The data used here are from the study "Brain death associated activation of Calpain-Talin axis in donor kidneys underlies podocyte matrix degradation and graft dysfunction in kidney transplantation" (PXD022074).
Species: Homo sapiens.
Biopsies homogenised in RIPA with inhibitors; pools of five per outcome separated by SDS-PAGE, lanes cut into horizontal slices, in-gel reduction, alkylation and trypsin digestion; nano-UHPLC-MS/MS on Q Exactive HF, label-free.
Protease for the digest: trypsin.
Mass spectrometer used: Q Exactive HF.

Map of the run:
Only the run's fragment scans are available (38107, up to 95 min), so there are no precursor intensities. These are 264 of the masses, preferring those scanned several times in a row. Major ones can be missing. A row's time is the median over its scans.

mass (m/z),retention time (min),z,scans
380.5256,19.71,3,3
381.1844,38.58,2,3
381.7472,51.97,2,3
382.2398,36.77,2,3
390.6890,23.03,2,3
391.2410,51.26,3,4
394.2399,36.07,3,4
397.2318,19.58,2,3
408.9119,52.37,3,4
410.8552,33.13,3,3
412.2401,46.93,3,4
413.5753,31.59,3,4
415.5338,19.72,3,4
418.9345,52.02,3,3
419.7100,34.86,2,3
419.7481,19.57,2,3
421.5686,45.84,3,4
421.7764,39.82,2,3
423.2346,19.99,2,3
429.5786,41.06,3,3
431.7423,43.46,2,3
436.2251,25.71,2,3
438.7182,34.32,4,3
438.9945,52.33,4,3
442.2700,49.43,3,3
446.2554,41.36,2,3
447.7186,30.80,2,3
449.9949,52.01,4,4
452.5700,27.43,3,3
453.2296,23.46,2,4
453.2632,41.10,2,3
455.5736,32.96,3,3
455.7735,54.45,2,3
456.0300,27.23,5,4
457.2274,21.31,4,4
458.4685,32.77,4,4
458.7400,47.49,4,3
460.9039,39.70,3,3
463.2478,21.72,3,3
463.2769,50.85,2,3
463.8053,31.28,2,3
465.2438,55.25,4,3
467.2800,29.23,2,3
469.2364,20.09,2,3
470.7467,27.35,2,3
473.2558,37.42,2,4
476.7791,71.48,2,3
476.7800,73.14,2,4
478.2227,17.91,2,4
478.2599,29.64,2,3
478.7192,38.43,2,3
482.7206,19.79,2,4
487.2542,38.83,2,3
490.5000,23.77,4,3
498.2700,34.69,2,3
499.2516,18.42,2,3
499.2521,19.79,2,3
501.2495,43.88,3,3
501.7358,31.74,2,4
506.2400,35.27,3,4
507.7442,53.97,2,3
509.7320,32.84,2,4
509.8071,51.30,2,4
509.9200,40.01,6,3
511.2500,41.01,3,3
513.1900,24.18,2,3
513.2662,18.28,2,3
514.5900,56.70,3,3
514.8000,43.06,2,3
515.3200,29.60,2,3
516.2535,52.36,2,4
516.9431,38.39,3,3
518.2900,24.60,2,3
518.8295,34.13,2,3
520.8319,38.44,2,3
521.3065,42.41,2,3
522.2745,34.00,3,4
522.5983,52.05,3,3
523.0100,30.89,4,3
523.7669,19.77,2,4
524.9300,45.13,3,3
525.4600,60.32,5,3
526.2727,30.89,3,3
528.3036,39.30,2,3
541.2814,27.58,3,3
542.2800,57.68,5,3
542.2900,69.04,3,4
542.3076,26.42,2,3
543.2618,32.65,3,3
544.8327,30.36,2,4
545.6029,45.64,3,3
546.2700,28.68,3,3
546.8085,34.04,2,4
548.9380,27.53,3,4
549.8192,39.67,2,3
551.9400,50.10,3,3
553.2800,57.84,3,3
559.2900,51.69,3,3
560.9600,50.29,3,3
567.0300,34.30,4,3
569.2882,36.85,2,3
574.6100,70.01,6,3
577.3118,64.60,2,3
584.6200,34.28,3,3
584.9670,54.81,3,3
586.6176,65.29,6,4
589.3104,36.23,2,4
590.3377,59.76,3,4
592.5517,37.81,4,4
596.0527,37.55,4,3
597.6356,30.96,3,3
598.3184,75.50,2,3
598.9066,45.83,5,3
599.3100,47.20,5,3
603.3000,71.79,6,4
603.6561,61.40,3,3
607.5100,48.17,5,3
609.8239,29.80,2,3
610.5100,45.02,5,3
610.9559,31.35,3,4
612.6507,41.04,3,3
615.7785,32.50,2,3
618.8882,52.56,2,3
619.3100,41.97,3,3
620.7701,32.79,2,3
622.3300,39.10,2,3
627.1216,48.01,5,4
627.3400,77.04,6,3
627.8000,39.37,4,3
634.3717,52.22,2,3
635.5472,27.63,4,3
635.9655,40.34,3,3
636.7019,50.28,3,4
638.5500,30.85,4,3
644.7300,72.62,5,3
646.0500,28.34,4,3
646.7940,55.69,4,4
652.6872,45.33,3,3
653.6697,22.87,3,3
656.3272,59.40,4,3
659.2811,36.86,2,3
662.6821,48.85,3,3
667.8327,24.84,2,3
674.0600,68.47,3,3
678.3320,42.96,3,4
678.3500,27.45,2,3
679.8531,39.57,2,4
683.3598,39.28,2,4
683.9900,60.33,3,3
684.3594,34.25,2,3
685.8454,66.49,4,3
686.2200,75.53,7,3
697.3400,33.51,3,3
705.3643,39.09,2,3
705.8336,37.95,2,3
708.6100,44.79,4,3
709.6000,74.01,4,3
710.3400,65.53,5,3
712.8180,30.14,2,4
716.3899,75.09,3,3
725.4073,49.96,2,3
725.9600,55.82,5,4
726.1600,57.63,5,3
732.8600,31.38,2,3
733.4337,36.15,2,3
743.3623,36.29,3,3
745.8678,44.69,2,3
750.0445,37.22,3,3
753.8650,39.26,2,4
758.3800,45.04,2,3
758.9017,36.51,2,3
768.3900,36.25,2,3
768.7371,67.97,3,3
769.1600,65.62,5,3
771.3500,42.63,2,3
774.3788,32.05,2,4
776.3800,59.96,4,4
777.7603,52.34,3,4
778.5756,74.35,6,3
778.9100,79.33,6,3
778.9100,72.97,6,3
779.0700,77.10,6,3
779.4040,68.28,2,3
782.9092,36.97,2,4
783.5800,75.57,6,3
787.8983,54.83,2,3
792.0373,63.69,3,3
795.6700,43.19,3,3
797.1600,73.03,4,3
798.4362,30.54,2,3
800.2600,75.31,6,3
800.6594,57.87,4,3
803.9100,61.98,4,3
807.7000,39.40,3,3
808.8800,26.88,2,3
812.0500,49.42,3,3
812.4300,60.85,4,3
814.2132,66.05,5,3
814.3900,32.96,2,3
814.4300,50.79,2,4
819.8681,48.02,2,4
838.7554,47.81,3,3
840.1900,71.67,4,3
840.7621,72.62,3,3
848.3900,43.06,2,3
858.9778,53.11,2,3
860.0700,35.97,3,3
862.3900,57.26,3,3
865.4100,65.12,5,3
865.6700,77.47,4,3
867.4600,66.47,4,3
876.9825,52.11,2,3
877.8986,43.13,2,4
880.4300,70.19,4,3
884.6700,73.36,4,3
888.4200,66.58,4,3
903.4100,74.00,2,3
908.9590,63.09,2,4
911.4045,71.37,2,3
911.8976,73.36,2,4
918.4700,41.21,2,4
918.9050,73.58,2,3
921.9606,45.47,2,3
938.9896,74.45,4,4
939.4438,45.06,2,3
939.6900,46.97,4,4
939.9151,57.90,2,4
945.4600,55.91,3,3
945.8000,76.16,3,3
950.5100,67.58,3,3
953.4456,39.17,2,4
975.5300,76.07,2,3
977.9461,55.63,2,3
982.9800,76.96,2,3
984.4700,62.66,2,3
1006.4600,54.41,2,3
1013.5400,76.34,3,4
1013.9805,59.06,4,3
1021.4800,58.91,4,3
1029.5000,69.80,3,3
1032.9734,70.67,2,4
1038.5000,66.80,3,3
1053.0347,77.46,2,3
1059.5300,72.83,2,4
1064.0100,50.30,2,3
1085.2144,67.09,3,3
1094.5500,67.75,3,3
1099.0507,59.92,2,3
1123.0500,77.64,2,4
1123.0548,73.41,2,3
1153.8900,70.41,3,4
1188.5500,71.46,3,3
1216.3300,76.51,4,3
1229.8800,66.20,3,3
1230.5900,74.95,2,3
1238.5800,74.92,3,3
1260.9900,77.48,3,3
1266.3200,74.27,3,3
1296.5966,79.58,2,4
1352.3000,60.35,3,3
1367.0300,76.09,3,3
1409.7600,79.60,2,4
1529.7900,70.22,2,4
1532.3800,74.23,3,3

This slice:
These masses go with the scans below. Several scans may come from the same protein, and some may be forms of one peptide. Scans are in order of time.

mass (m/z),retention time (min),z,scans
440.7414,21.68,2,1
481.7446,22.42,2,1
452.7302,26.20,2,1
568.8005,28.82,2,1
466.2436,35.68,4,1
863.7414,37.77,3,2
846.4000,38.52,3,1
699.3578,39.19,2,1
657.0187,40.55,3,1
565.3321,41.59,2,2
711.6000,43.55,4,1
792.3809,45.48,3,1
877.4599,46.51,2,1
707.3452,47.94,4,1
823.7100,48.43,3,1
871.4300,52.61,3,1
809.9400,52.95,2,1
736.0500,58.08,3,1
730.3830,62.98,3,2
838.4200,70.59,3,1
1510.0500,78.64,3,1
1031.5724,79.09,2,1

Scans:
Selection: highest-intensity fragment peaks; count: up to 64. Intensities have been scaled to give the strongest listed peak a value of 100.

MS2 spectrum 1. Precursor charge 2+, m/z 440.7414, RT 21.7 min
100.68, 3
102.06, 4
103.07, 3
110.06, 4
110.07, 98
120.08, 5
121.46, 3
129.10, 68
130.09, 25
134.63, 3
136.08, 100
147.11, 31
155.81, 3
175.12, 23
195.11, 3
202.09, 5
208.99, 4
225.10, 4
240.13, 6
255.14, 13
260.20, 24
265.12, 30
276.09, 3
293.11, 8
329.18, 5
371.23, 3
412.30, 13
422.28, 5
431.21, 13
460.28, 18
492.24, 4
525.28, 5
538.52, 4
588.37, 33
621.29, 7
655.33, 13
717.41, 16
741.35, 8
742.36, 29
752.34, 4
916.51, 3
Proposed peptides:
* YEKAEIK [99%]
Source protein: Epithelial cell adhesion molecule (EPCAM, P16422)
Fragment matches:
| m/z | ion |
|---|---|
| 102.06 | Imm-E |
| 129.10 | y(1)-H2O |
| 130.09 | y(1)-NH3 |
| 136.08 | Imm-Y |
| 147.11 | y(1) |
| 260.20 | y(2) |
| 265.12 | a(2) |
| 293.11 | b(2) |
| 329.18 | int(EKA) |
| 460.28 | y(4) |
| 492.24 | b(4) |
| 588.37 | y(5) |
| 621.29 | b(5) |
| 717.41 | y(6) |

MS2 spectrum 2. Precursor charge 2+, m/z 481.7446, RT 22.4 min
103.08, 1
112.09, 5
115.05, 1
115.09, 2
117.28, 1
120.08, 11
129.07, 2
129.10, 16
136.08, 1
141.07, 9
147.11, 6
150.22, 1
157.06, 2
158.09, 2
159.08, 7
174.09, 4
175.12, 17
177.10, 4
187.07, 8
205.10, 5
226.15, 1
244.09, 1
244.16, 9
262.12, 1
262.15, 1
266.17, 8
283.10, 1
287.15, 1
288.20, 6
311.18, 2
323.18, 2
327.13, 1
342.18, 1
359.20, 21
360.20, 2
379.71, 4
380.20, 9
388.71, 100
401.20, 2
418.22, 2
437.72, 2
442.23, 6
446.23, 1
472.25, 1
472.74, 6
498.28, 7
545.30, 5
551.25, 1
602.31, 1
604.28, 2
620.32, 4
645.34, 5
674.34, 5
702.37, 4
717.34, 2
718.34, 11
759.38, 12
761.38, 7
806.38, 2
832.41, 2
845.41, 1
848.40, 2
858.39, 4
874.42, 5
Proposed peptides:
* ADGGFRPSR [99%]
Source protein: NAD kinase 2, mitochondrial (NADK2, Q4G0N4)
Fragment matches:
| m/z | ion |
|---|---|
| 112.09 | Imm-R-NH3 |
| 115.05 | int(GG) |
| 120.08 | Imm-F |
| 158.09 | y(1)-NH3 |
| 159.08 | a(2) |
| 175.12 | y(1) |
| 177.10 | int(GF-CO) |
| 187.07 | b(2) |
| 205.10 | int(GF) |
| 244.09 | b(3) |
| 262.15 | y(2) |
| 283.10 | b(4)-H2O |
| 323.18 | y(5)-NH3++ |
| 342.18 | y(3)-NH3 |
| 359.20 | y(3) |
| 360.20 | y(6)++ |
| 379.71 | y(7)-H2O++ |
| 380.20 | y(7)-NH3++ |
| 388.71 | y(7)++ |
| 418.22 | int(GGFR) |
| 437.72 | y(8)-NH3++ |
| 446.23 | y(8)++ |
| 472.74 | precursor-H2O++ |
| 498.28 | y(4)-NH3 |
| 604.28 | b(6) |
| 645.34 | y(5)-NH3 |
| 702.37 | y(6)-NH3 |
| 759.38 | y(7)-NH3 |
| 874.42 | y(8)-NH3 |

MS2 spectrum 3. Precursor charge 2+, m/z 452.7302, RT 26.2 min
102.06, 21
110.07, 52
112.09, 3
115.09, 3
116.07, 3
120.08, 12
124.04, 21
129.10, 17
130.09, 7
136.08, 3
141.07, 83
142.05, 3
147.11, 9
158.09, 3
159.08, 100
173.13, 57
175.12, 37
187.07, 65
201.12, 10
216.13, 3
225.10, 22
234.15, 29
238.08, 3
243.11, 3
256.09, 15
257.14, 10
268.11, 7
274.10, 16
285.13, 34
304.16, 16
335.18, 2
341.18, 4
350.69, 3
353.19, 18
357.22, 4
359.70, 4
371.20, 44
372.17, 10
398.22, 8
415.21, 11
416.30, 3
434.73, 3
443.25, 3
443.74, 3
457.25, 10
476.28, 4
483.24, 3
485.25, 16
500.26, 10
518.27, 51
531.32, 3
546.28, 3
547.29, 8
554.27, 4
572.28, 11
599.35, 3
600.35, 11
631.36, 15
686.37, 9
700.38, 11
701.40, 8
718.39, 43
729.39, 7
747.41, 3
Proposed peptides:
* GESLFHSK [99%]
Source protein: Epithelial cell adhesion molecule (EPCAM, P16422)
Fragment matches:
| m/z | ion |
|---|---|
| 102.06 | Imm-E |
| 110.07 | Imm-H |
| 120.08 | Imm-F |
| 129.10 | y(1)-H2O |
| 130.09 | y(1)-NH3 |
| 147.11 | y(1) |
| 159.08 | a(2) |
| 173.13 | int(SL-CO) |
| 187.07 | b(2) |
| 201.12 | int(SL) |
| 216.13 | y(2)-H2O |
| 225.10 | int(HS) |
| 234.15 | y(2) |
| 256.09 | b(3)-H2O |
| 257.14 | int(FH-CO) |
| 274.10 | b(3) |
| 285.13 | int(FH) |
| 350.69 | y(6)-H2O++ |
| 353.19 | y(3)-H2O |
| 359.70 | y(6)++ |
| 371.20 | y(3) |
| 372.17 | int(FHS) |
| 398.22 | int(LFH) |
| 415.21 | y(7)-H2O++ |
| 485.25 | int(SLFH) |
| 500.26 | y(4)-H2O |
| 518.27 | y(4) |
| 631.36 | y(5) |
| 700.38 | y(6)-H2O |
| 718.39 | y(6) |

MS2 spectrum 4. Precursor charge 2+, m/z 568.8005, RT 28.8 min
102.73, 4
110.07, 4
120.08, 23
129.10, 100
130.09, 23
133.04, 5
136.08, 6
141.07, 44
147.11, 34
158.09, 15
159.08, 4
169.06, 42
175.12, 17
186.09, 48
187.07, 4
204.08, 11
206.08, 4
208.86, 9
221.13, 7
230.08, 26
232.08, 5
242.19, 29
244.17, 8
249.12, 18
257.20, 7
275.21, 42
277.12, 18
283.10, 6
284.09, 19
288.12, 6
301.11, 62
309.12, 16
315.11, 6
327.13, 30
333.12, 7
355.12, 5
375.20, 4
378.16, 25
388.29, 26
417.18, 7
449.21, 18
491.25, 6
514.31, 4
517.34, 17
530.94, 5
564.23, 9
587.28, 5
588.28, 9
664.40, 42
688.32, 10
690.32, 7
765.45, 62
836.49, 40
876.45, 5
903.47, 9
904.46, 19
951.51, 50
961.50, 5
Proposed peptides:
* ANDATFEIKK [99%]
Source protein: Pyruvate dehydrogenase E1 component subunit alpha, somatic form, mitochondrial (PDHA1, P08559)
Fragment matches:
| m/z | ion |
|---|---|
| 120.08 | Imm-F |
| 129.10 | y(1)-H2O |
| 130.09 | y(1)-NH3 |
| 147.11 | y(1) |
| 158.09 | a(2) |
| 159.08 | int(DA-CO) |
| 169.06 | b(2)-NH3 |
| 186.09 | b(2) |
| 187.07 | int(DA) |
| 221.13 | int(TF-CO) |
| 230.08 | int(ND) |
| 242.19 | int(IK) |
| 249.12 | int(TF) |
| 257.20 | y(2)-H2O |
| 275.21 | y(2) |
| 277.12 | int(FE) |
| 283.10 | b(3)-H2O |
| 284.09 | b(3)-NH3 |
| 288.12 | int(DAT) |
| 301.11 | b(3) |
| 355.12 | b(4)-NH3 |
| 378.16 | int(TFE) |
| 388.29 | y(3) |
| 449.21 | int(ATFE) |
| 517.34 | y(4) |
| 664.40 | y(5) |
| 765.45 | y(6) |
| 836.49 | y(7) |
| 951.51 | y(8) |

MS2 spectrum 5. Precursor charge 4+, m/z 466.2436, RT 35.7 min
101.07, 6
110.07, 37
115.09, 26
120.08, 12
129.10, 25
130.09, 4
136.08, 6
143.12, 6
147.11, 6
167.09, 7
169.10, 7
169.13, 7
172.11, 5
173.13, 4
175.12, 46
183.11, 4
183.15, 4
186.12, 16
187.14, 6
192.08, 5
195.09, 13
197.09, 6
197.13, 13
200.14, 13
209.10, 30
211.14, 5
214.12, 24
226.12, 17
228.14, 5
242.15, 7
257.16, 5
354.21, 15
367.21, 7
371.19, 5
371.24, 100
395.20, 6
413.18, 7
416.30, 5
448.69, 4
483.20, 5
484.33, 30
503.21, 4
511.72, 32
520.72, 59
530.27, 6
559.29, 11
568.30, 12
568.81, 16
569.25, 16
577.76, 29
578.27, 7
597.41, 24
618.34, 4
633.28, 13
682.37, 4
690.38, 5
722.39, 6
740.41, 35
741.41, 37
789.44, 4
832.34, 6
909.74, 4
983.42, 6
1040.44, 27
Proposed peptides:
* AHDERSEASGPQLLPVR [99%]
Source protein: NAD kinase 2, mitochondrial (NADK2, Q4G0N4)
Fragment matches:
| m/z | ion |
|---|---|
| 101.07 | Imm-Q |
| 110.07 | Imm-H |
| 169.13 | int(PV-CO) |
| 175.12 | y(1) |
| 183.15 | int(LP-CO) |
| 186.12 | y(3)++ |
| 197.13 | int(PV) |
| 209.10 | b(2) |
| 211.14 | int(LP) |
| 226.12 | int(PQ) |
| 242.15 | int(QL) |
| 257.16 | y(2)-NH3 |
| 354.21 | y(3)-NH3 |
| 371.24 | y(3) |
| 413.18 | b(7)++ |
| 448.69 | b(8)++ |
| 483.20 | b(9)-H2O++ |
| 484.33 | y(4) |
| 511.72 | b(10)-H2O++ |
| 520.72 | b(10)++ |
| 569.25 | b(11)++ |
| 597.41 | y(5) |
| 618.34 | y(12)-H2O++ |
| 633.28 | b(12)++ |
| 983.42 | b(9) |
| 1040.44 | b(10) |

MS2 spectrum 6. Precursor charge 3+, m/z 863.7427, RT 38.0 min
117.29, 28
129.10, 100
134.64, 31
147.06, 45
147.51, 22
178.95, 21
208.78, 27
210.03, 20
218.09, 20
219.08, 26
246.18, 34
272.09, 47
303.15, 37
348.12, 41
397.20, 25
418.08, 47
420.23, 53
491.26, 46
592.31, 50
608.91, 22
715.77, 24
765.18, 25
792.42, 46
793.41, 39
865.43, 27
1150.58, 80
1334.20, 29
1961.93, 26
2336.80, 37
Proposed peptides:
* KGGSYTQAASSDSAQGSDVSLTAC(pam)KV [40%]
* another sequence or form [60%]
Source protein: HLA class I histocompatibility antigen, A alpha chain (HLA-A, P04439), if the peptide is right
Fragment matches:
| m/z | ion |
|---|---|
| 246.18 | y(2) |
| 397.20 | b(8)++ |
| 420.23 | y(3) |
| 491.26 | y(4) |
| 592.31 | y(5) |
| 792.42 | y(7) |
| 1150.58 | y(11) |

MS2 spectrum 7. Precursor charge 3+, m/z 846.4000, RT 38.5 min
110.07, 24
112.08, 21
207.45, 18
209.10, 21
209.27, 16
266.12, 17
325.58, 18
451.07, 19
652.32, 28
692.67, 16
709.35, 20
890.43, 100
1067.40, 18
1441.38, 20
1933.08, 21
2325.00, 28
Proposed peptides:
* WLADYLQDNPIETSGARC(cam)SSPR at M+1 [40%]
* WLADYLQDN(deam)PIETSGARC(cam)SSPR [15%]
* another sequence or form [45%]
A deamidated peptide is hard to tell from a heavier isotope of the unmodified one.
Source protein: Slit homolog 3 protein (SLIT3, O75094), if the peptide is right
Fragment matches, taking the likeliest candidate:
| m/z | ion |
|---|---|
| 652.32 | y(12)-NH3++ |
| 709.35 | y(13)++ |
| 890.43 | b(7) |

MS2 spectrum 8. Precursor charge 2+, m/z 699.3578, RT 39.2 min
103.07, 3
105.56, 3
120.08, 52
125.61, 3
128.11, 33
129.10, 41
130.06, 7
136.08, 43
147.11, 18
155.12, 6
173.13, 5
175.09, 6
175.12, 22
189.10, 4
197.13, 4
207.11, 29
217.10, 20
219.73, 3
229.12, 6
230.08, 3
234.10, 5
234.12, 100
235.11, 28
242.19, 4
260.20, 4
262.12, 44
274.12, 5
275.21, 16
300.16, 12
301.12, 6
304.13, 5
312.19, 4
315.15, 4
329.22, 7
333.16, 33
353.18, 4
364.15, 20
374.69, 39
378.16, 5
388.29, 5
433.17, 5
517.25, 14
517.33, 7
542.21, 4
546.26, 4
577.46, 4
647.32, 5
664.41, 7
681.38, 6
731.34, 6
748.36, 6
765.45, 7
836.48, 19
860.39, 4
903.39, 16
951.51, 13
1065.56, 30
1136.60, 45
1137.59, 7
Compared with scan 4, the neutral mass is about 261.11 Da heavier. Recurring here: scan 4's y(1), y(2), y(3), y(4), y(5), y(6), y(7) and y(8).
Proposed peptides:
* NFANDATFEIKK [99%]
Source protein: Pyruvate dehydrogenase E1 component subunit alpha, somatic form, mitochondrial (PDHA1, P08559)
Fragment matches:
| m/z | ion |
|---|---|
| 120.08 | Imm-F |
| 129.10 | y(1)-H2O |
| 147.11 | y(1) |
| 230.08 | int(ND) |
| 234.12 | a(2) |
| 242.19 | int(IK) |
| 262.12 | b(2) |
| 275.21 | y(2) |
| 301.12 | int(AND) |
| 315.15 | b(3)-H2O |
| 333.16 | b(3) |
| 378.16 | int(TFE) |
| 388.29 | y(3) |
| 517.33 | y(4) |
| 664.41 | y(5) |
| 765.45 | y(6) |
| 836.48 | y(7) |
| 951.51 | y(8) |
| 1065.56 | y(9) |
| 1136.60 | y(10) |

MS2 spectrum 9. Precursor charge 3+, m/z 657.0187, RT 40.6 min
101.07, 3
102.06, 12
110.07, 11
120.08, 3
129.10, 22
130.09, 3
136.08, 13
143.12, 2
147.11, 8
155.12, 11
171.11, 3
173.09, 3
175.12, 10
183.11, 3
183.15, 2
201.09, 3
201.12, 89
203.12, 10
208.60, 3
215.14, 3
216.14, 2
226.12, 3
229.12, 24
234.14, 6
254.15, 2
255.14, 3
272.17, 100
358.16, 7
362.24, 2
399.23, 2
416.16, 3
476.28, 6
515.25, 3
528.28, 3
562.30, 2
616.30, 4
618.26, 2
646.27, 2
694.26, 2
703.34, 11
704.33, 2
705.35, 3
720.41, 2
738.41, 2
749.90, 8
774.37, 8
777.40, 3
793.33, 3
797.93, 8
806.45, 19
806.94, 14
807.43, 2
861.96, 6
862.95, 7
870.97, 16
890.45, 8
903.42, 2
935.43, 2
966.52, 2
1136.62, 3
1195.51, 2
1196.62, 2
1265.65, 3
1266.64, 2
Proposed peptides:
* DLEIERPILGQNDNKSK [99%]
Source protein: Protein NDRG3 (NDRG3, Q9UGV2)
Fragment matches:
| m/z | ion |
|---|---|
| 101.07 | Imm-Q |
| 102.06 | Imm-E |
| 129.10 | y(1)-H2O |
| 130.09 | y(1)-NH3 |
| 143.12 | int(LG-CO) |
| 147.11 | y(1) |
| 171.11 | int(LG) |
| 201.12 | a(2) |
| 216.14 | y(2)-H2O |
| 229.12 | b(2) |
| 234.14 | y(2) |
| 358.16 | b(3) |
| 362.24 | y(3) |
| 399.23 | int(IER) |
| 476.28 | y(4) |
| 528.28 | int(EIER) |
| 705.35 | y(6) |
| 749.90 | y(13)++ |
| 797.93 | y(14)-NH3++ |
| 806.45 | y(14)++ |
| 861.96 | y(15)-H2O++ |
| 870.97 | y(15)++ |
| 966.52 | b(8) |
| 1136.62 | b(10) |
| 1196.62 | y(11)-NH3 |

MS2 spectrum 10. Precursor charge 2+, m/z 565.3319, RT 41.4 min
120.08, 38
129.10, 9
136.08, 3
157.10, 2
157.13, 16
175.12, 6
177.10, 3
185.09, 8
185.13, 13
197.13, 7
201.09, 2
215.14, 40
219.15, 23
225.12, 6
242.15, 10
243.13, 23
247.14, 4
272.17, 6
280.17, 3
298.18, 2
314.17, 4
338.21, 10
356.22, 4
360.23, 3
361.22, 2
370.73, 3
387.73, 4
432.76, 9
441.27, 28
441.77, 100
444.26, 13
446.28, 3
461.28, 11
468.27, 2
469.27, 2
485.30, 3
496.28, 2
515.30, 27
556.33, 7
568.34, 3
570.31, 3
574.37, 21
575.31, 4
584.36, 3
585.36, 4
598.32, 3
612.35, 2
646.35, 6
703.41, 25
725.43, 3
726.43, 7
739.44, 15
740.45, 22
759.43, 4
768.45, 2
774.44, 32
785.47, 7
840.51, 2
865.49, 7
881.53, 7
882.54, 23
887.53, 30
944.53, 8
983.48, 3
Proposed peptides:
* EILAELTGRK [99%]
Source protein: Pyruvate dehydrogenase E1 component subunit alpha, somatic form, mitochondrial (PDHA1, P08559)
Fragment matches:
| m/z | ion |
|---|---|
| 129.10 | y(1)-H2O |
| 215.14 | a(2) |
| 225.12 | b(2)-H2O |
| 243.13 | b(2) |
| 314.17 | int(LAE) |
| 338.21 | b(3)-H2O |
| 356.22 | b(3) |
| 360.23 | y(3) |
| 387.73 | y(7)++ |
| 444.26 | y(8)++ |
| 461.28 | y(4) |
| 556.33 | precursor-H2O++ |
| 574.37 | y(5) |
| 703.41 | y(6) |
| 774.44 | y(7) |
| 887.53 | y(8) |

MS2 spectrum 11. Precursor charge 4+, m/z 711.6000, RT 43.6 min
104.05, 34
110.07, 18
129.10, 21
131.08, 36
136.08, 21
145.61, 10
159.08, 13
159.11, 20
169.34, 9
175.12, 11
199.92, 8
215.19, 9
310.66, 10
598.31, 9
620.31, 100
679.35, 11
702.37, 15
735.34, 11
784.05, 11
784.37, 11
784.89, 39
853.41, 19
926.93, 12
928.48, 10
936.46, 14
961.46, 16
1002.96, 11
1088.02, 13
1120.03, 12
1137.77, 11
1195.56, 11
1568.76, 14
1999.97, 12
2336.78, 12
Proposed peptides:
* SAMSVQSSLVM(ox)HPIYAYGSEEQRQK at M+1 [85%]
* another sequence or form [15%]
Source protein: Glutaryl-CoA dehydrogenase, mitochondrial (GCDH, Q92947)
Fragment matches:
| m/z | ion |
|---|---|
| 104.05 | Imm-M |
| 110.07 | Imm-H |
| 129.10 | y(1)-H2O |
| 131.08 | a(2) |
| 136.08 | Imm-Y |
| 159.08 | b(2) |
| 784.89 | y(13)++ |
| 853.41 | y(14)++ |
| 926.93 | y(15)++ |
| 961.46 | y(8) |
| 1120.03 | y(19)++ |
| 1195.56 | y(10) |
| 1568.76 | y(13) |

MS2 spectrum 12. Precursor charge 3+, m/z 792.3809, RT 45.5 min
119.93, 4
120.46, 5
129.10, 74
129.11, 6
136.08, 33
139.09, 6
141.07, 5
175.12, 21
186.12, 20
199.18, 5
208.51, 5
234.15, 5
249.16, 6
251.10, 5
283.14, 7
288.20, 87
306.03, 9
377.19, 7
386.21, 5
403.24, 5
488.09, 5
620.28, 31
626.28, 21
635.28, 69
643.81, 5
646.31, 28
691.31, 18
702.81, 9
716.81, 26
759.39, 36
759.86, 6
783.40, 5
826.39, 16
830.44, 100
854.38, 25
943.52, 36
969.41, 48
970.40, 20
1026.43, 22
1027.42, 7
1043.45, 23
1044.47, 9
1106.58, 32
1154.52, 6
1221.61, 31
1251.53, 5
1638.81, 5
Proposed peptides:
* GYRQDAYDGKDYIALNEDLR [99%]
Source protein: HLA class I histocompatibility antigen, A alpha chain (HLA-A, P04439)
Fragment matches:
| m/z | ion |
|---|---|
| 129.11 | Imm-R |
| 136.08 | Imm-Y |
| 175.12 | y(1) |
| 186.12 | int(GK) |
| 288.20 | y(2) |
| 377.19 | b(3) |
| 386.21 | y(3)-NH3 |
| 403.24 | y(3) |
| 620.28 | b(5) |
| 626.28 | b(11)-H2O++ |
| 635.28 | b(11)++ |
| 646.31 | y(5) |
| 691.31 | b(6) |
| 716.81 | b(12)++ |
| 759.39 | y(6) |
| 826.39 | a(7) |
| 830.44 | y(7) |
| 854.38 | b(7) |
| 943.52 | y(8) |
| 969.41 | b(8) |
| 1026.43 | b(9) |
| 1044.47 | b(18)++ |
| 1106.58 | y(9) |
| 1154.52 | b(10) |
| 1221.61 | y(10) |
| 1251.53 | b(11)-H2O |

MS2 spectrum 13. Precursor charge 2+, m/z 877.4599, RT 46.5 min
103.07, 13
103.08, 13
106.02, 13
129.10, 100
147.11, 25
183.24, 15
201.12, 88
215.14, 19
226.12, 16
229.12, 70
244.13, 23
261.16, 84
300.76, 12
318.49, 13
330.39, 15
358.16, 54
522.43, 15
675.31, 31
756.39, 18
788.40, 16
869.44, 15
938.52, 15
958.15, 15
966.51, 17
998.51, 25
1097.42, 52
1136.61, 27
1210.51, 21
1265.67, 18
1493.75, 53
Compared with scan 9, this peptide measures about 215.13 Da lighter. Shared peaks include that scan's b(2), b(3), b(8) and y(1). Shifted by that mass: that scan's y(4) to 261.16 (y(2) here).
Proposed peptides:
* DLEIERPILGQNDNK [99%]
Source protein: Protein NDRG3 (NDRG3, Q9UGV2)
Fragment matches:
| m/z | ion |
|---|---|
| 129.10 | y(1)-H2O |
| 147.11 | y(1) |
| 201.12 | a(2) |
| 229.12 | b(2) |
| 244.13 | y(2)-NH3 |
| 261.16 | y(2) |
| 358.16 | b(3) |
| 675.31 | y(6) |
| 756.39 | b(6) |
| 788.40 | y(7) |
| 966.51 | b(8) |
| 998.51 | y(9) |
| 1136.61 | y(10)-H2O |
| 1265.67 | y(11)-H2O |
| 1493.75 | b(13) |

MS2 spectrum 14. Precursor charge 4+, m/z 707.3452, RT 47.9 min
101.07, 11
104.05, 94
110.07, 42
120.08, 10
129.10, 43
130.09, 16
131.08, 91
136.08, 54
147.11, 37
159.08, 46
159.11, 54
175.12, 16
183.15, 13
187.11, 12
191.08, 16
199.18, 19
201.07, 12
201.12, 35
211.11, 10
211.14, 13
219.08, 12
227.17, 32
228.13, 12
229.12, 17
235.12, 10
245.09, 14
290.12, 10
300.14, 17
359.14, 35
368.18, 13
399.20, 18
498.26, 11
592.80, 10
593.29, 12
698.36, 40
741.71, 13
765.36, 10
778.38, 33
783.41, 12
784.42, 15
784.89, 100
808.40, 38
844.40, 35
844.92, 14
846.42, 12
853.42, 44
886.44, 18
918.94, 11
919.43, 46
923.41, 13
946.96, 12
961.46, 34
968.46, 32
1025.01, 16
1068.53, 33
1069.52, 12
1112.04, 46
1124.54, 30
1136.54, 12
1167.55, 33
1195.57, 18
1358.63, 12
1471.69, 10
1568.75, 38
Proposed peptides:
* SAMSVQSSLVMHPIYAYGSEEQRQK [99%]
Source protein: Glutaryl-CoA dehydrogenase, mitochondrial (GCDH, Q92947)
Fragment matches:
| m/z | ion |
|---|---|
| 101.07 | Imm-Q |
| 104.05 | Imm-M |
| 110.07 | Imm-H |
| 129.10 | y(1)-H2O |
| 130.09 | y(1)-NH3 |
| 131.08 | a(2) |
| 136.08 | Imm-Y |
| 147.11 | y(1) |
| 159.08 | b(2) |
| 159.11 | int(SV-CO) |
| 183.15 | int(PI-CO) |
| 187.11 | int(SV) |
| 191.08 | int(MS-CO) |
| 201.07 | int(MS-H2O) |
| 201.12 | int(SL) |
| 211.14 | int(PI) |
| 219.08 | int(MS) |
| 228.13 | int(VQ) |
| 235.12 | int(HP) |
| 290.12 | b(3) |
| 359.14 | b(4)-H2O |
| 368.18 | int(VMH) |
| 399.20 | y(10)+++ |
| 741.71 | y(19)+++ |
| 784.89 | y(13)++ |
| 844.40 | y(14)-H2O++ |
| 844.92 | y(14)-NH3++ |
| 846.42 | y(22)+++ |
| 853.42 | y(14)++ |
| 886.44 | y(7)-H2O |
| 918.94 | y(15)++ |
| 961.46 | y(8) |
| 968.46 | y(16)++ |
| 1025.01 | y(17)++ |
| 1068.53 | y(18)++ |
| 1112.04 | y(19)++ |
| 1124.54 | y(9) |
| 1167.55 | y(20)-NH3++ |
| 1195.57 | y(10) |
| 1358.63 | y(11) |
| 1471.69 | y(12) |
| 1568.75 | y(13) |

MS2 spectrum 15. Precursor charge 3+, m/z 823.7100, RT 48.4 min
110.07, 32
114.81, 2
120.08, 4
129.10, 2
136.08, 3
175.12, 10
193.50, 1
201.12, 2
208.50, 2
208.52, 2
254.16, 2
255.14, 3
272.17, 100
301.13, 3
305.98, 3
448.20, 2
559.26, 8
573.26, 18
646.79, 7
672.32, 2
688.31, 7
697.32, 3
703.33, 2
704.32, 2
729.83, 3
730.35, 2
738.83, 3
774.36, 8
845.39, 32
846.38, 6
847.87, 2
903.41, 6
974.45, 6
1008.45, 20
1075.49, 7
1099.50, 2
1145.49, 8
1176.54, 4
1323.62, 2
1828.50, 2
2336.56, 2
Proposed peptides:
* DLDRVMDYHFTTAEASTQDPR at M+1 [99%]
Source protein: Branched-chain alpha-ketoacid dehydrogenase kinase (BCKDK, O14874)
Fragment matches:
| m/z | ion |
|---|---|
| 110.07 | Imm-H |
| 120.08 | Imm-F |
| 136.08 | Imm-Y |
| 175.12 | y(1) |
| 201.12 | a(2) |
| 254.16 | y(2)-H2O |
| 255.14 | y(2)-NH3 |
| 272.17 | y(2) |
| 301.13 | int(YH) |
| 448.20 | int(YHF) |
| 573.26 | b(9)++ |
| 646.79 | b(10)++ |
| 688.31 | b(11)-H2O++ |
| 697.32 | b(11)++ |
| 703.33 | y(6) |
| 730.35 | b(6) |
| 738.83 | b(12)-H2O++ |
| 774.36 | y(7) |
| 845.39 | b(7) |
| 847.87 | b(14)++ |
| 903.41 | y(8) |
| 974.45 | y(9) |
| 1008.45 | b(8) |
| 1075.49 | y(10) |
| 1145.49 | b(9) |
| 1176.54 | y(11) |
| 1323.62 | y(12) |

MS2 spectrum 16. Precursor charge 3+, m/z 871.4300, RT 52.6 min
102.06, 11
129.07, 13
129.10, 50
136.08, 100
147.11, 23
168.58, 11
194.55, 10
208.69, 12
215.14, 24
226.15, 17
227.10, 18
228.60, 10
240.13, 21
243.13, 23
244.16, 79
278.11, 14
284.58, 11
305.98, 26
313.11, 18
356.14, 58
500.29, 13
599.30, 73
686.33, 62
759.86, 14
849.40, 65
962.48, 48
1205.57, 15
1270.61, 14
Proposed peptides:
* ELVEKVTNEYN(deam)ESLLYSPEEPK at M+1 [35%]
* ELVEKVTN(deam)EYNESLLYSPEEPK at M+1 [30%]
* ELVEKVTNEYNESLLYSPEEPK at M+2 [25%]
A deamidated peptide is hard to tell from a heavier isotope of the unmodified one.
Source protein: NAD kinase 2, mitochondrial (NADK2, Q4G0N4)
Fragment matches, taking the likeliest candidate:
| m/z | ion |
|---|---|
| 102.06 | a(1) |
| 129.10 | y(1)-H2O |
| 136.08 | Imm-Y |
| 147.11 | y(1) |
| 215.14 | a(2) |
| 226.15 | y(2)-H2O |
| 227.10 | int(PE) |
| 243.13 | b(2) |
| 244.16 | y(2) |
| 356.14 | int(PEE) |
| 599.30 | y(5) |
| 686.33 | y(6) |
| 849.40 | y(7) |
| 962.48 | y(8) |

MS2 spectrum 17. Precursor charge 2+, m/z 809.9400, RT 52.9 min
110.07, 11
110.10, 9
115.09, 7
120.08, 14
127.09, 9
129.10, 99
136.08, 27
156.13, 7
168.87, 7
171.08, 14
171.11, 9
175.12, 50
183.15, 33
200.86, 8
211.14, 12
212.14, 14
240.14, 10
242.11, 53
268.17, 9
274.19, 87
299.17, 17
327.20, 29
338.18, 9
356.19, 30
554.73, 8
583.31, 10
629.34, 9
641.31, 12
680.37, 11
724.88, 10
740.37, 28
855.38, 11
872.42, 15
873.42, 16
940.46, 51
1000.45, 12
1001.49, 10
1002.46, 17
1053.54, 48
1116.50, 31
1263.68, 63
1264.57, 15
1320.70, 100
Proposed peptides:
* (+26)-SGKGPILMELQTYR [85%]
* another sequence or form [15%]
Source protein: Pyruvate dehydrogenase E1 component subunit alpha, somatic form, mitochondrial (PDHA1, P08559) (or a close relative)
Fragment matches:
| m/z | ion |
|---|---|
| 136.08 | Imm-Y |
| 171.08 | b(2) |
| 175.12 | y(1) |
| 183.15 | int(PI-CO) |
| 211.14 | int(PI) |
| 268.17 | int(GPI) |
| 299.17 | b(3) |
| 338.18 | y(2) |
| 356.19 | b(4) |
| 680.37 | y(5) |
| 940.46 | y(7) |
| 1053.54 | y(8) |
| 1263.68 | y(10) |
| 1320.70 | y(11) |

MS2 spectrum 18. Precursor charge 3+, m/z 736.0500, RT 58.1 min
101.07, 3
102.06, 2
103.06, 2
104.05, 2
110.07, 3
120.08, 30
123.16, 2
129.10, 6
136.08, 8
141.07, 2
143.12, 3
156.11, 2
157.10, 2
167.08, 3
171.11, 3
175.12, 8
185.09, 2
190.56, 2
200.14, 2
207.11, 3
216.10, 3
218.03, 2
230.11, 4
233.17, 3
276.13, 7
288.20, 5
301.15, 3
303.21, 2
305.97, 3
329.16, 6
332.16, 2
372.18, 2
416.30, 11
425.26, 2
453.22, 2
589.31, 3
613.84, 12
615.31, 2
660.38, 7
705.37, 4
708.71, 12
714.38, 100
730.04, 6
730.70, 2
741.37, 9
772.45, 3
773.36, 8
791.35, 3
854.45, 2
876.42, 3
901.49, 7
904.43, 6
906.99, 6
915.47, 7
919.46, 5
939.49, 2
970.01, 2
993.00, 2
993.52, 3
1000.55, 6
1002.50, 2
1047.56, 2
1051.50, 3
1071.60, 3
Proposed peptides:
* RGDFIPGLRVDGM(ox)DILC(cam)VR at M+1 [45%]
* another sequence or form [55%]
Source protein: Pyruvate dehydrogenase E1 component subunit alpha, somatic form, mitochondrial (PDHA1, P08559), if the peptide is right
Fragment matches:
| m/z | ion |
|---|---|
| 104.05 | Imm-M |
| 120.08 | Imm-F |
| 175.12 | y(1) |
| 329.16 | b(3) |
| 453.22 | y(7)-NH3++ |
| 589.31 | b(5) |
| 613.84 | b(11)++ |
| 660.38 | y(5) |
| 714.38 | precursor-CH4SO+++ |
| 730.04 | precursor-NH3+++ |
| 773.36 | b(14)++ |
| 904.43 | y(7)-H2O |
| 915.47 | y(8)-CH4SO |

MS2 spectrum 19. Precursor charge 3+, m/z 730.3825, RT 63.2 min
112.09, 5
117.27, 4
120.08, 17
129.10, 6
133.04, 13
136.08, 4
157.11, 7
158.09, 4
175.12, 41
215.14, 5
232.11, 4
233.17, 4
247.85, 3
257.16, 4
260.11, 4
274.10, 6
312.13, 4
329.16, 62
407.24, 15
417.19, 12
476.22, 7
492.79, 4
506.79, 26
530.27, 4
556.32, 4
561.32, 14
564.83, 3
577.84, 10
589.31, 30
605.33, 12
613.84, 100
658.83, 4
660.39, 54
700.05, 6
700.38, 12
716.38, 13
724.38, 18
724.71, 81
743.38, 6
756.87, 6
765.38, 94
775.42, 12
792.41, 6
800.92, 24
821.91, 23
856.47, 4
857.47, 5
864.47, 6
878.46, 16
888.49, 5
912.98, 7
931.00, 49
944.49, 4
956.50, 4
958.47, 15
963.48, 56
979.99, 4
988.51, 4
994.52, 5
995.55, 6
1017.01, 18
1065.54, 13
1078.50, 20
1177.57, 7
Proposed peptides:
* RGDFIPGLRVDGMDILC(cam)VR [99%]
Source protein: Pyruvate dehydrogenase E1 component subunit alpha, somatic form, mitochondrial (PDHA1, P08559)
Fragment matches:
| m/z | ion |
|---|---|
| 112.09 | Imm-R-NH3 |
| 120.08 | Imm-F |
| 133.04 | Imm-C(cam) |
| 157.11 | y(1)-H2O |
| 158.09 | y(1)-NH3 |
| 175.12 | y(1) |
| 232.11 | int(C(cam)V-CO) |
| 257.16 | y(2)-NH3 |
| 260.11 | int(C(cam)V) |
| 312.13 | b(3)-NH3 |
| 329.16 | b(3) |
| 417.19 | y(3)-NH3 |
| 476.22 | b(4) |
| 506.79 | b(9)++ |
| 530.27 | y(4)-NH3 |
| 556.32 | b(10)++ |
| 561.32 | a(5) |
| 589.31 | b(5) |
| 605.33 | b(11)-NH3++ |
| 613.84 | b(11)++ |
| 658.83 | y(11)-NH3++ |
| 660.39 | y(5) |
| 724.38 | precursor-H2O+++ |
| 724.71 | precursor-NH3+++ |
| 743.38 | b(7) |
| 756.87 | b(14)-NH3++ |
| 765.38 | b(14)++ |
| 775.42 | y(6) |
| 792.41 | y(14)-NH3++ |
| 800.92 | y(14)++ |
| 821.91 | b(15)++ |
| 856.47 | b(8) |
| 857.47 | y(15)++ |
| 878.46 | b(16)++ |
| 931.00 | y(16)++ |
| 958.47 | b(17)++ |
| 963.48 | y(8) |
| 979.99 | y(17)-NH3++ |
| 988.51 | y(17)++ |
| 995.55 | b(9)-NH3 |
| 1017.01 | y(18)++ |
| 1078.50 | y(9) |
| 1177.57 | y(10) |

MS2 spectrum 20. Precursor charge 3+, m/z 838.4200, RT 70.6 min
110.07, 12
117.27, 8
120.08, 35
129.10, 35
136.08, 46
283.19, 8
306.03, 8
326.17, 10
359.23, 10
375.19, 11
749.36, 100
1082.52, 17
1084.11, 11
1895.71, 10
Proposed peptides:
* LTEAFKYFLQGMGYIPSASMTR at M+2 [55%]
* another sequence or form [45%]
Source protein: Protein NDRG3 (NDRG3, Q9UGV2), if the peptide is right
Fragment matches:
| m/z | ion |
|---|---|
| 120.08 | Imm-F |
| 136.08 | Imm-Y |
| 326.17 | b(3)-H2O |
| 375.19 | y(7)++ |
| 749.36 | y(7) |
| 1082.52 | y(10) |

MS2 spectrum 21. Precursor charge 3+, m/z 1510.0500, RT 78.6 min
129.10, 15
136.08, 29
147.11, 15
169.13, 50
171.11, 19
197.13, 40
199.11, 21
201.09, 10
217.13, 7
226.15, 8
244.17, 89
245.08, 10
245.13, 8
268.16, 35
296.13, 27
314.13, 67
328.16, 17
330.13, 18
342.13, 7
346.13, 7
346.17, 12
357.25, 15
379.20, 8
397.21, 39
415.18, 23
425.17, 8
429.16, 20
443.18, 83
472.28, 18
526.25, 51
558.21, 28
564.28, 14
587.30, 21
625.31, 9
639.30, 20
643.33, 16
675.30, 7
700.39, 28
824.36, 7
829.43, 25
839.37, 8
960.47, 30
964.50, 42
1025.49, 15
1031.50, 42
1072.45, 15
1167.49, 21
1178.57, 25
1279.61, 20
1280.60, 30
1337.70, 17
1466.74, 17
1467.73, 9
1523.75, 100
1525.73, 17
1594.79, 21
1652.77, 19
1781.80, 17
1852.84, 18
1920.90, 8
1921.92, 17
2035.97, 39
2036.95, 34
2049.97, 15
Proposed peptides:
* ITVEEALAHPYLEQYYDPTDEPVAEEPFTFAMELDDLPK at M+2 [95%]
Source protein: Mitogen-activated protein kinase 3 (MAPK3, P27361)
Fragment matches:
| m/z | ion |
|---|---|
| 129.10 | y(1)-H2O |
| 136.08 | Imm-Y |
| 147.11 | y(1) |
| 171.11 | int(VA) |
| 197.13 | b(2)-H2O |
| 199.11 | int(PT) |
| 201.09 | int(EA) |
| 217.13 | int(PF-CO) |
| 226.15 | y(2)-H2O |
| 244.17 | y(2) |
| 245.08 | int(DE) |
| 245.13 | int(PF) |
| 268.16 | int(PVA) |
| 296.13 | int(DPT-H2O) |
| 314.13 | int(DPT) |
| 328.16 | int(PFT-H2O) |
| 330.13 | int(EEA) |
| 342.13 | int(DEP) |
| 346.13 | int(TDE) |
| 346.17 | int(PFT) |
| 357.25 | y(3) |
| 397.21 | int(EPVA) |
| 429.16 | int(DPTD) |
| 443.18 | int(PTDE) |
| 472.28 | y(4) |
| 526.25 | int(PVAEE) |
| 564.28 | int(PFTFA) |
| 587.30 | y(5) |
| 625.31 | b(6)-H2O |
| 639.30 | int(PTDEPV) |
| 643.33 | b(6) |
| 700.39 | y(6) |
| 829.43 | y(7) |
| 960.47 | y(8) |
| 964.50 | b(9) |
| 1031.50 | y(9) |
| 1178.57 | y(10) |
| 1279.61 | y(11) |
| 1337.70 | b(12) |
| 1466.74 | b(13) |
| 1523.75 | y(13) |
| 1594.79 | b(14) |
| 1652.77 | y(14) |
| 1781.80 | y(15) |
| 1852.84 | y(16) |
| 2035.97 | b(17) |

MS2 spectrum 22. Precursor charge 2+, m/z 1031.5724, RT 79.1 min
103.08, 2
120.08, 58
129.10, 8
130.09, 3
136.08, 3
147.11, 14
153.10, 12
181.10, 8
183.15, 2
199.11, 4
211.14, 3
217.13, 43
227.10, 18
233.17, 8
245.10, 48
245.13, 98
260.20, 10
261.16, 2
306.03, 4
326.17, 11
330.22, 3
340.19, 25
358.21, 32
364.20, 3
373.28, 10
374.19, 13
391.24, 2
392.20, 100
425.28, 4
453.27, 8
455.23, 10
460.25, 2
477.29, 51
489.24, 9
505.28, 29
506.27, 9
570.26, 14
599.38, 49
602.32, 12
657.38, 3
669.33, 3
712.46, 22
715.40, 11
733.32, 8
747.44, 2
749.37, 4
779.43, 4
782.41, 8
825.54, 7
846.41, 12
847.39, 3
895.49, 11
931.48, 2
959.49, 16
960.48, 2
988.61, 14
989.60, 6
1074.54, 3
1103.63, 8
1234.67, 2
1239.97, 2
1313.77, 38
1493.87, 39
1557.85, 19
Proposed peptides:
* FPFIPM(ox)PLDYILPELLK [99%]
Source protein: Branched-chain alpha-ketoacid dehydrogenase kinase (BCKDK, O14874)
Fragment matches:
| m/z | ion |
|---|---|
| 120.08 | Imm-F |
| 129.10 | y(1)-H2O |
| 130.09 | y(1)-NH3 |
| 136.08 | Imm-Y |
| 147.11 | y(1) |
| 183.15 | int(IP-CO) |
| 199.11 | int(PE-CO) |
| 211.14 | int(IP) |
| 217.13 | a(2) |
| 227.10 | int(PE) |
| 233.17 | int(FI-CO) |
| 245.10 | int(PM(ox)) |
| 245.13 | b(2) |
| 260.20 | y(2) |
| 261.16 | int(FI) |
| 326.17 | int(PLD) |
| 340.19 | int(LPE) |
| 358.21 | int(PFI) |
| 364.20 | a(3) |
| 373.28 | y(3) |
| 374.19 | b(3)-H2O |
| 392.20 | b(3) |
| 453.27 | int(ILPE) |
| 455.23 | int(IPM(ox)P) |
| 477.29 | a(4) |
| 489.24 | int(PLDY) |
| 505.28 | b(4) |
| 570.26 | int(PM(ox)PLD) |
| 599.38 | y(5) |
| 602.32 | int(PLDYI) |
| 657.38 | y(11)++ |
| 712.46 | y(6) |
| 715.40 | int(PLDYIL) |
| 747.44 | y(13)-CH4SO++ |
| 749.37 | b(6) |
| 779.43 | y(13)++ |
| 825.54 | y(7) |
| 988.61 | y(8) |
| 1074.54 | b(9) |
| 1103.63 | y(9) |
| 1313.77 | y(11) |
| 1493.87 | y(13)-CH4SO |
| 1557.85 | y(13) |

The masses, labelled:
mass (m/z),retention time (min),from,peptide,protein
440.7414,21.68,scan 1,YEKAEIK,EPCAM
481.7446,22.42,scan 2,ADGGFRPSR,NADK2
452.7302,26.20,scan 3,GESLFHSK,EPCAM
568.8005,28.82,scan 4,ANDATFEIKK,PDHA1
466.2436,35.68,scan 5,AHDERSEASGPQLLPVR,NADK2
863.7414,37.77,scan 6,KGGSYTQAASSDSAQGSDVSLTAC(pam)KV (only a guess),"HLA-A, if the peptide is right"
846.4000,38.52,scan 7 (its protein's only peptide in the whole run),WLADYLQDNPIETSGARC(cam)SSPR at M+1 (only a guess),"SLIT3, if the peptide is right (rests on one peptide)"
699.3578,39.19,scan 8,NFANDATFEIKK,PDHA1
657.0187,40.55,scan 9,DLEIERPILGQNDNKSK,NDRG3
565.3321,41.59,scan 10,EILAELTGRK,PDHA1
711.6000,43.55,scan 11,SAMSVQSSLVM(ox)HPIYAYGSEEQRQK at M+1,GCDH
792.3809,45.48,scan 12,GYRQDAYDGKDYIALNEDLR,HLA-A
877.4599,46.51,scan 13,DLEIERPILGQNDNK,NDRG3
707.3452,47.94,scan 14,SAMSVQSSLVMHPIYAYGSEEQRQK,GCDH
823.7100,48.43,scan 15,DLDRVMDYHFTTAEASTQDPR at M+1,BCKDK
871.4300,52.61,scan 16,ELVEKVTNEYN(deam)ESLLYSPEEPK at M+1 (uncertain),NADK2
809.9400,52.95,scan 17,(+26)-SGKGPILMELQTYR,PDHA1 (or a close relative)
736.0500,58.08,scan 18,RGDFIPGLRVDGM(ox)DILC(cam)VR at M+1 (only a guess),"PDHA1, if the peptide is right"
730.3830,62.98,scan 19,RGDFIPGLRVDGMDILC(cam)VR,PDHA1
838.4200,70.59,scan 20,LTEAFKYFLQGMGYIPSASMTR at M+2 (uncertain),"NDRG3, if the peptide is right"
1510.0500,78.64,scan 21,ITVEEALAHPYLEQYYDPTDEPVAEEPFTFAMELDDLPK at M+2,MAPK3
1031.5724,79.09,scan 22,FPFIPM(ox)PLDYILPELLK,BCKDK

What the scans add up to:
- Scans 1 and 3: 2 peptides of Epithelial cell adhesion molecule (EPCAM, P16422). These scans cover residues 222-229 and 297-303 of its 314 residues.
- Scans 2, 5 and 16: 3 peptides of NAD kinase 2, mitochondrial (NADK2, Q4G0N4). These scans cover residues 62-70, 257-273 and 351-372 of its 442 residues.
- Scans 4, 8, 10, 17 and 19: 5 peptides of Pyruvate dehydrogenase E1 component subunit alpha, somatic form, mitochondrial (PDHA1, P08559). These scans cover residues 29-40, 133-142, 245-263 and 275-288 of its 390 residues. 1 of the peptides could also come from a close relative. Scan 18 may belong here too.
- Scans 9 and 13: 2 peptides of Protein NDRG3 (NDRG3, Q9UGV2). These scans cover residues 234-250 of its 375 residues. Scan 20 may belong here too.
- Scans 15 and 22: 2 peptides of Branched-chain alpha-ketoacid dehydrogenase kinase (BCKDK, O14874). These scans cover residues 262-278 and 324-344 of its 412 residues.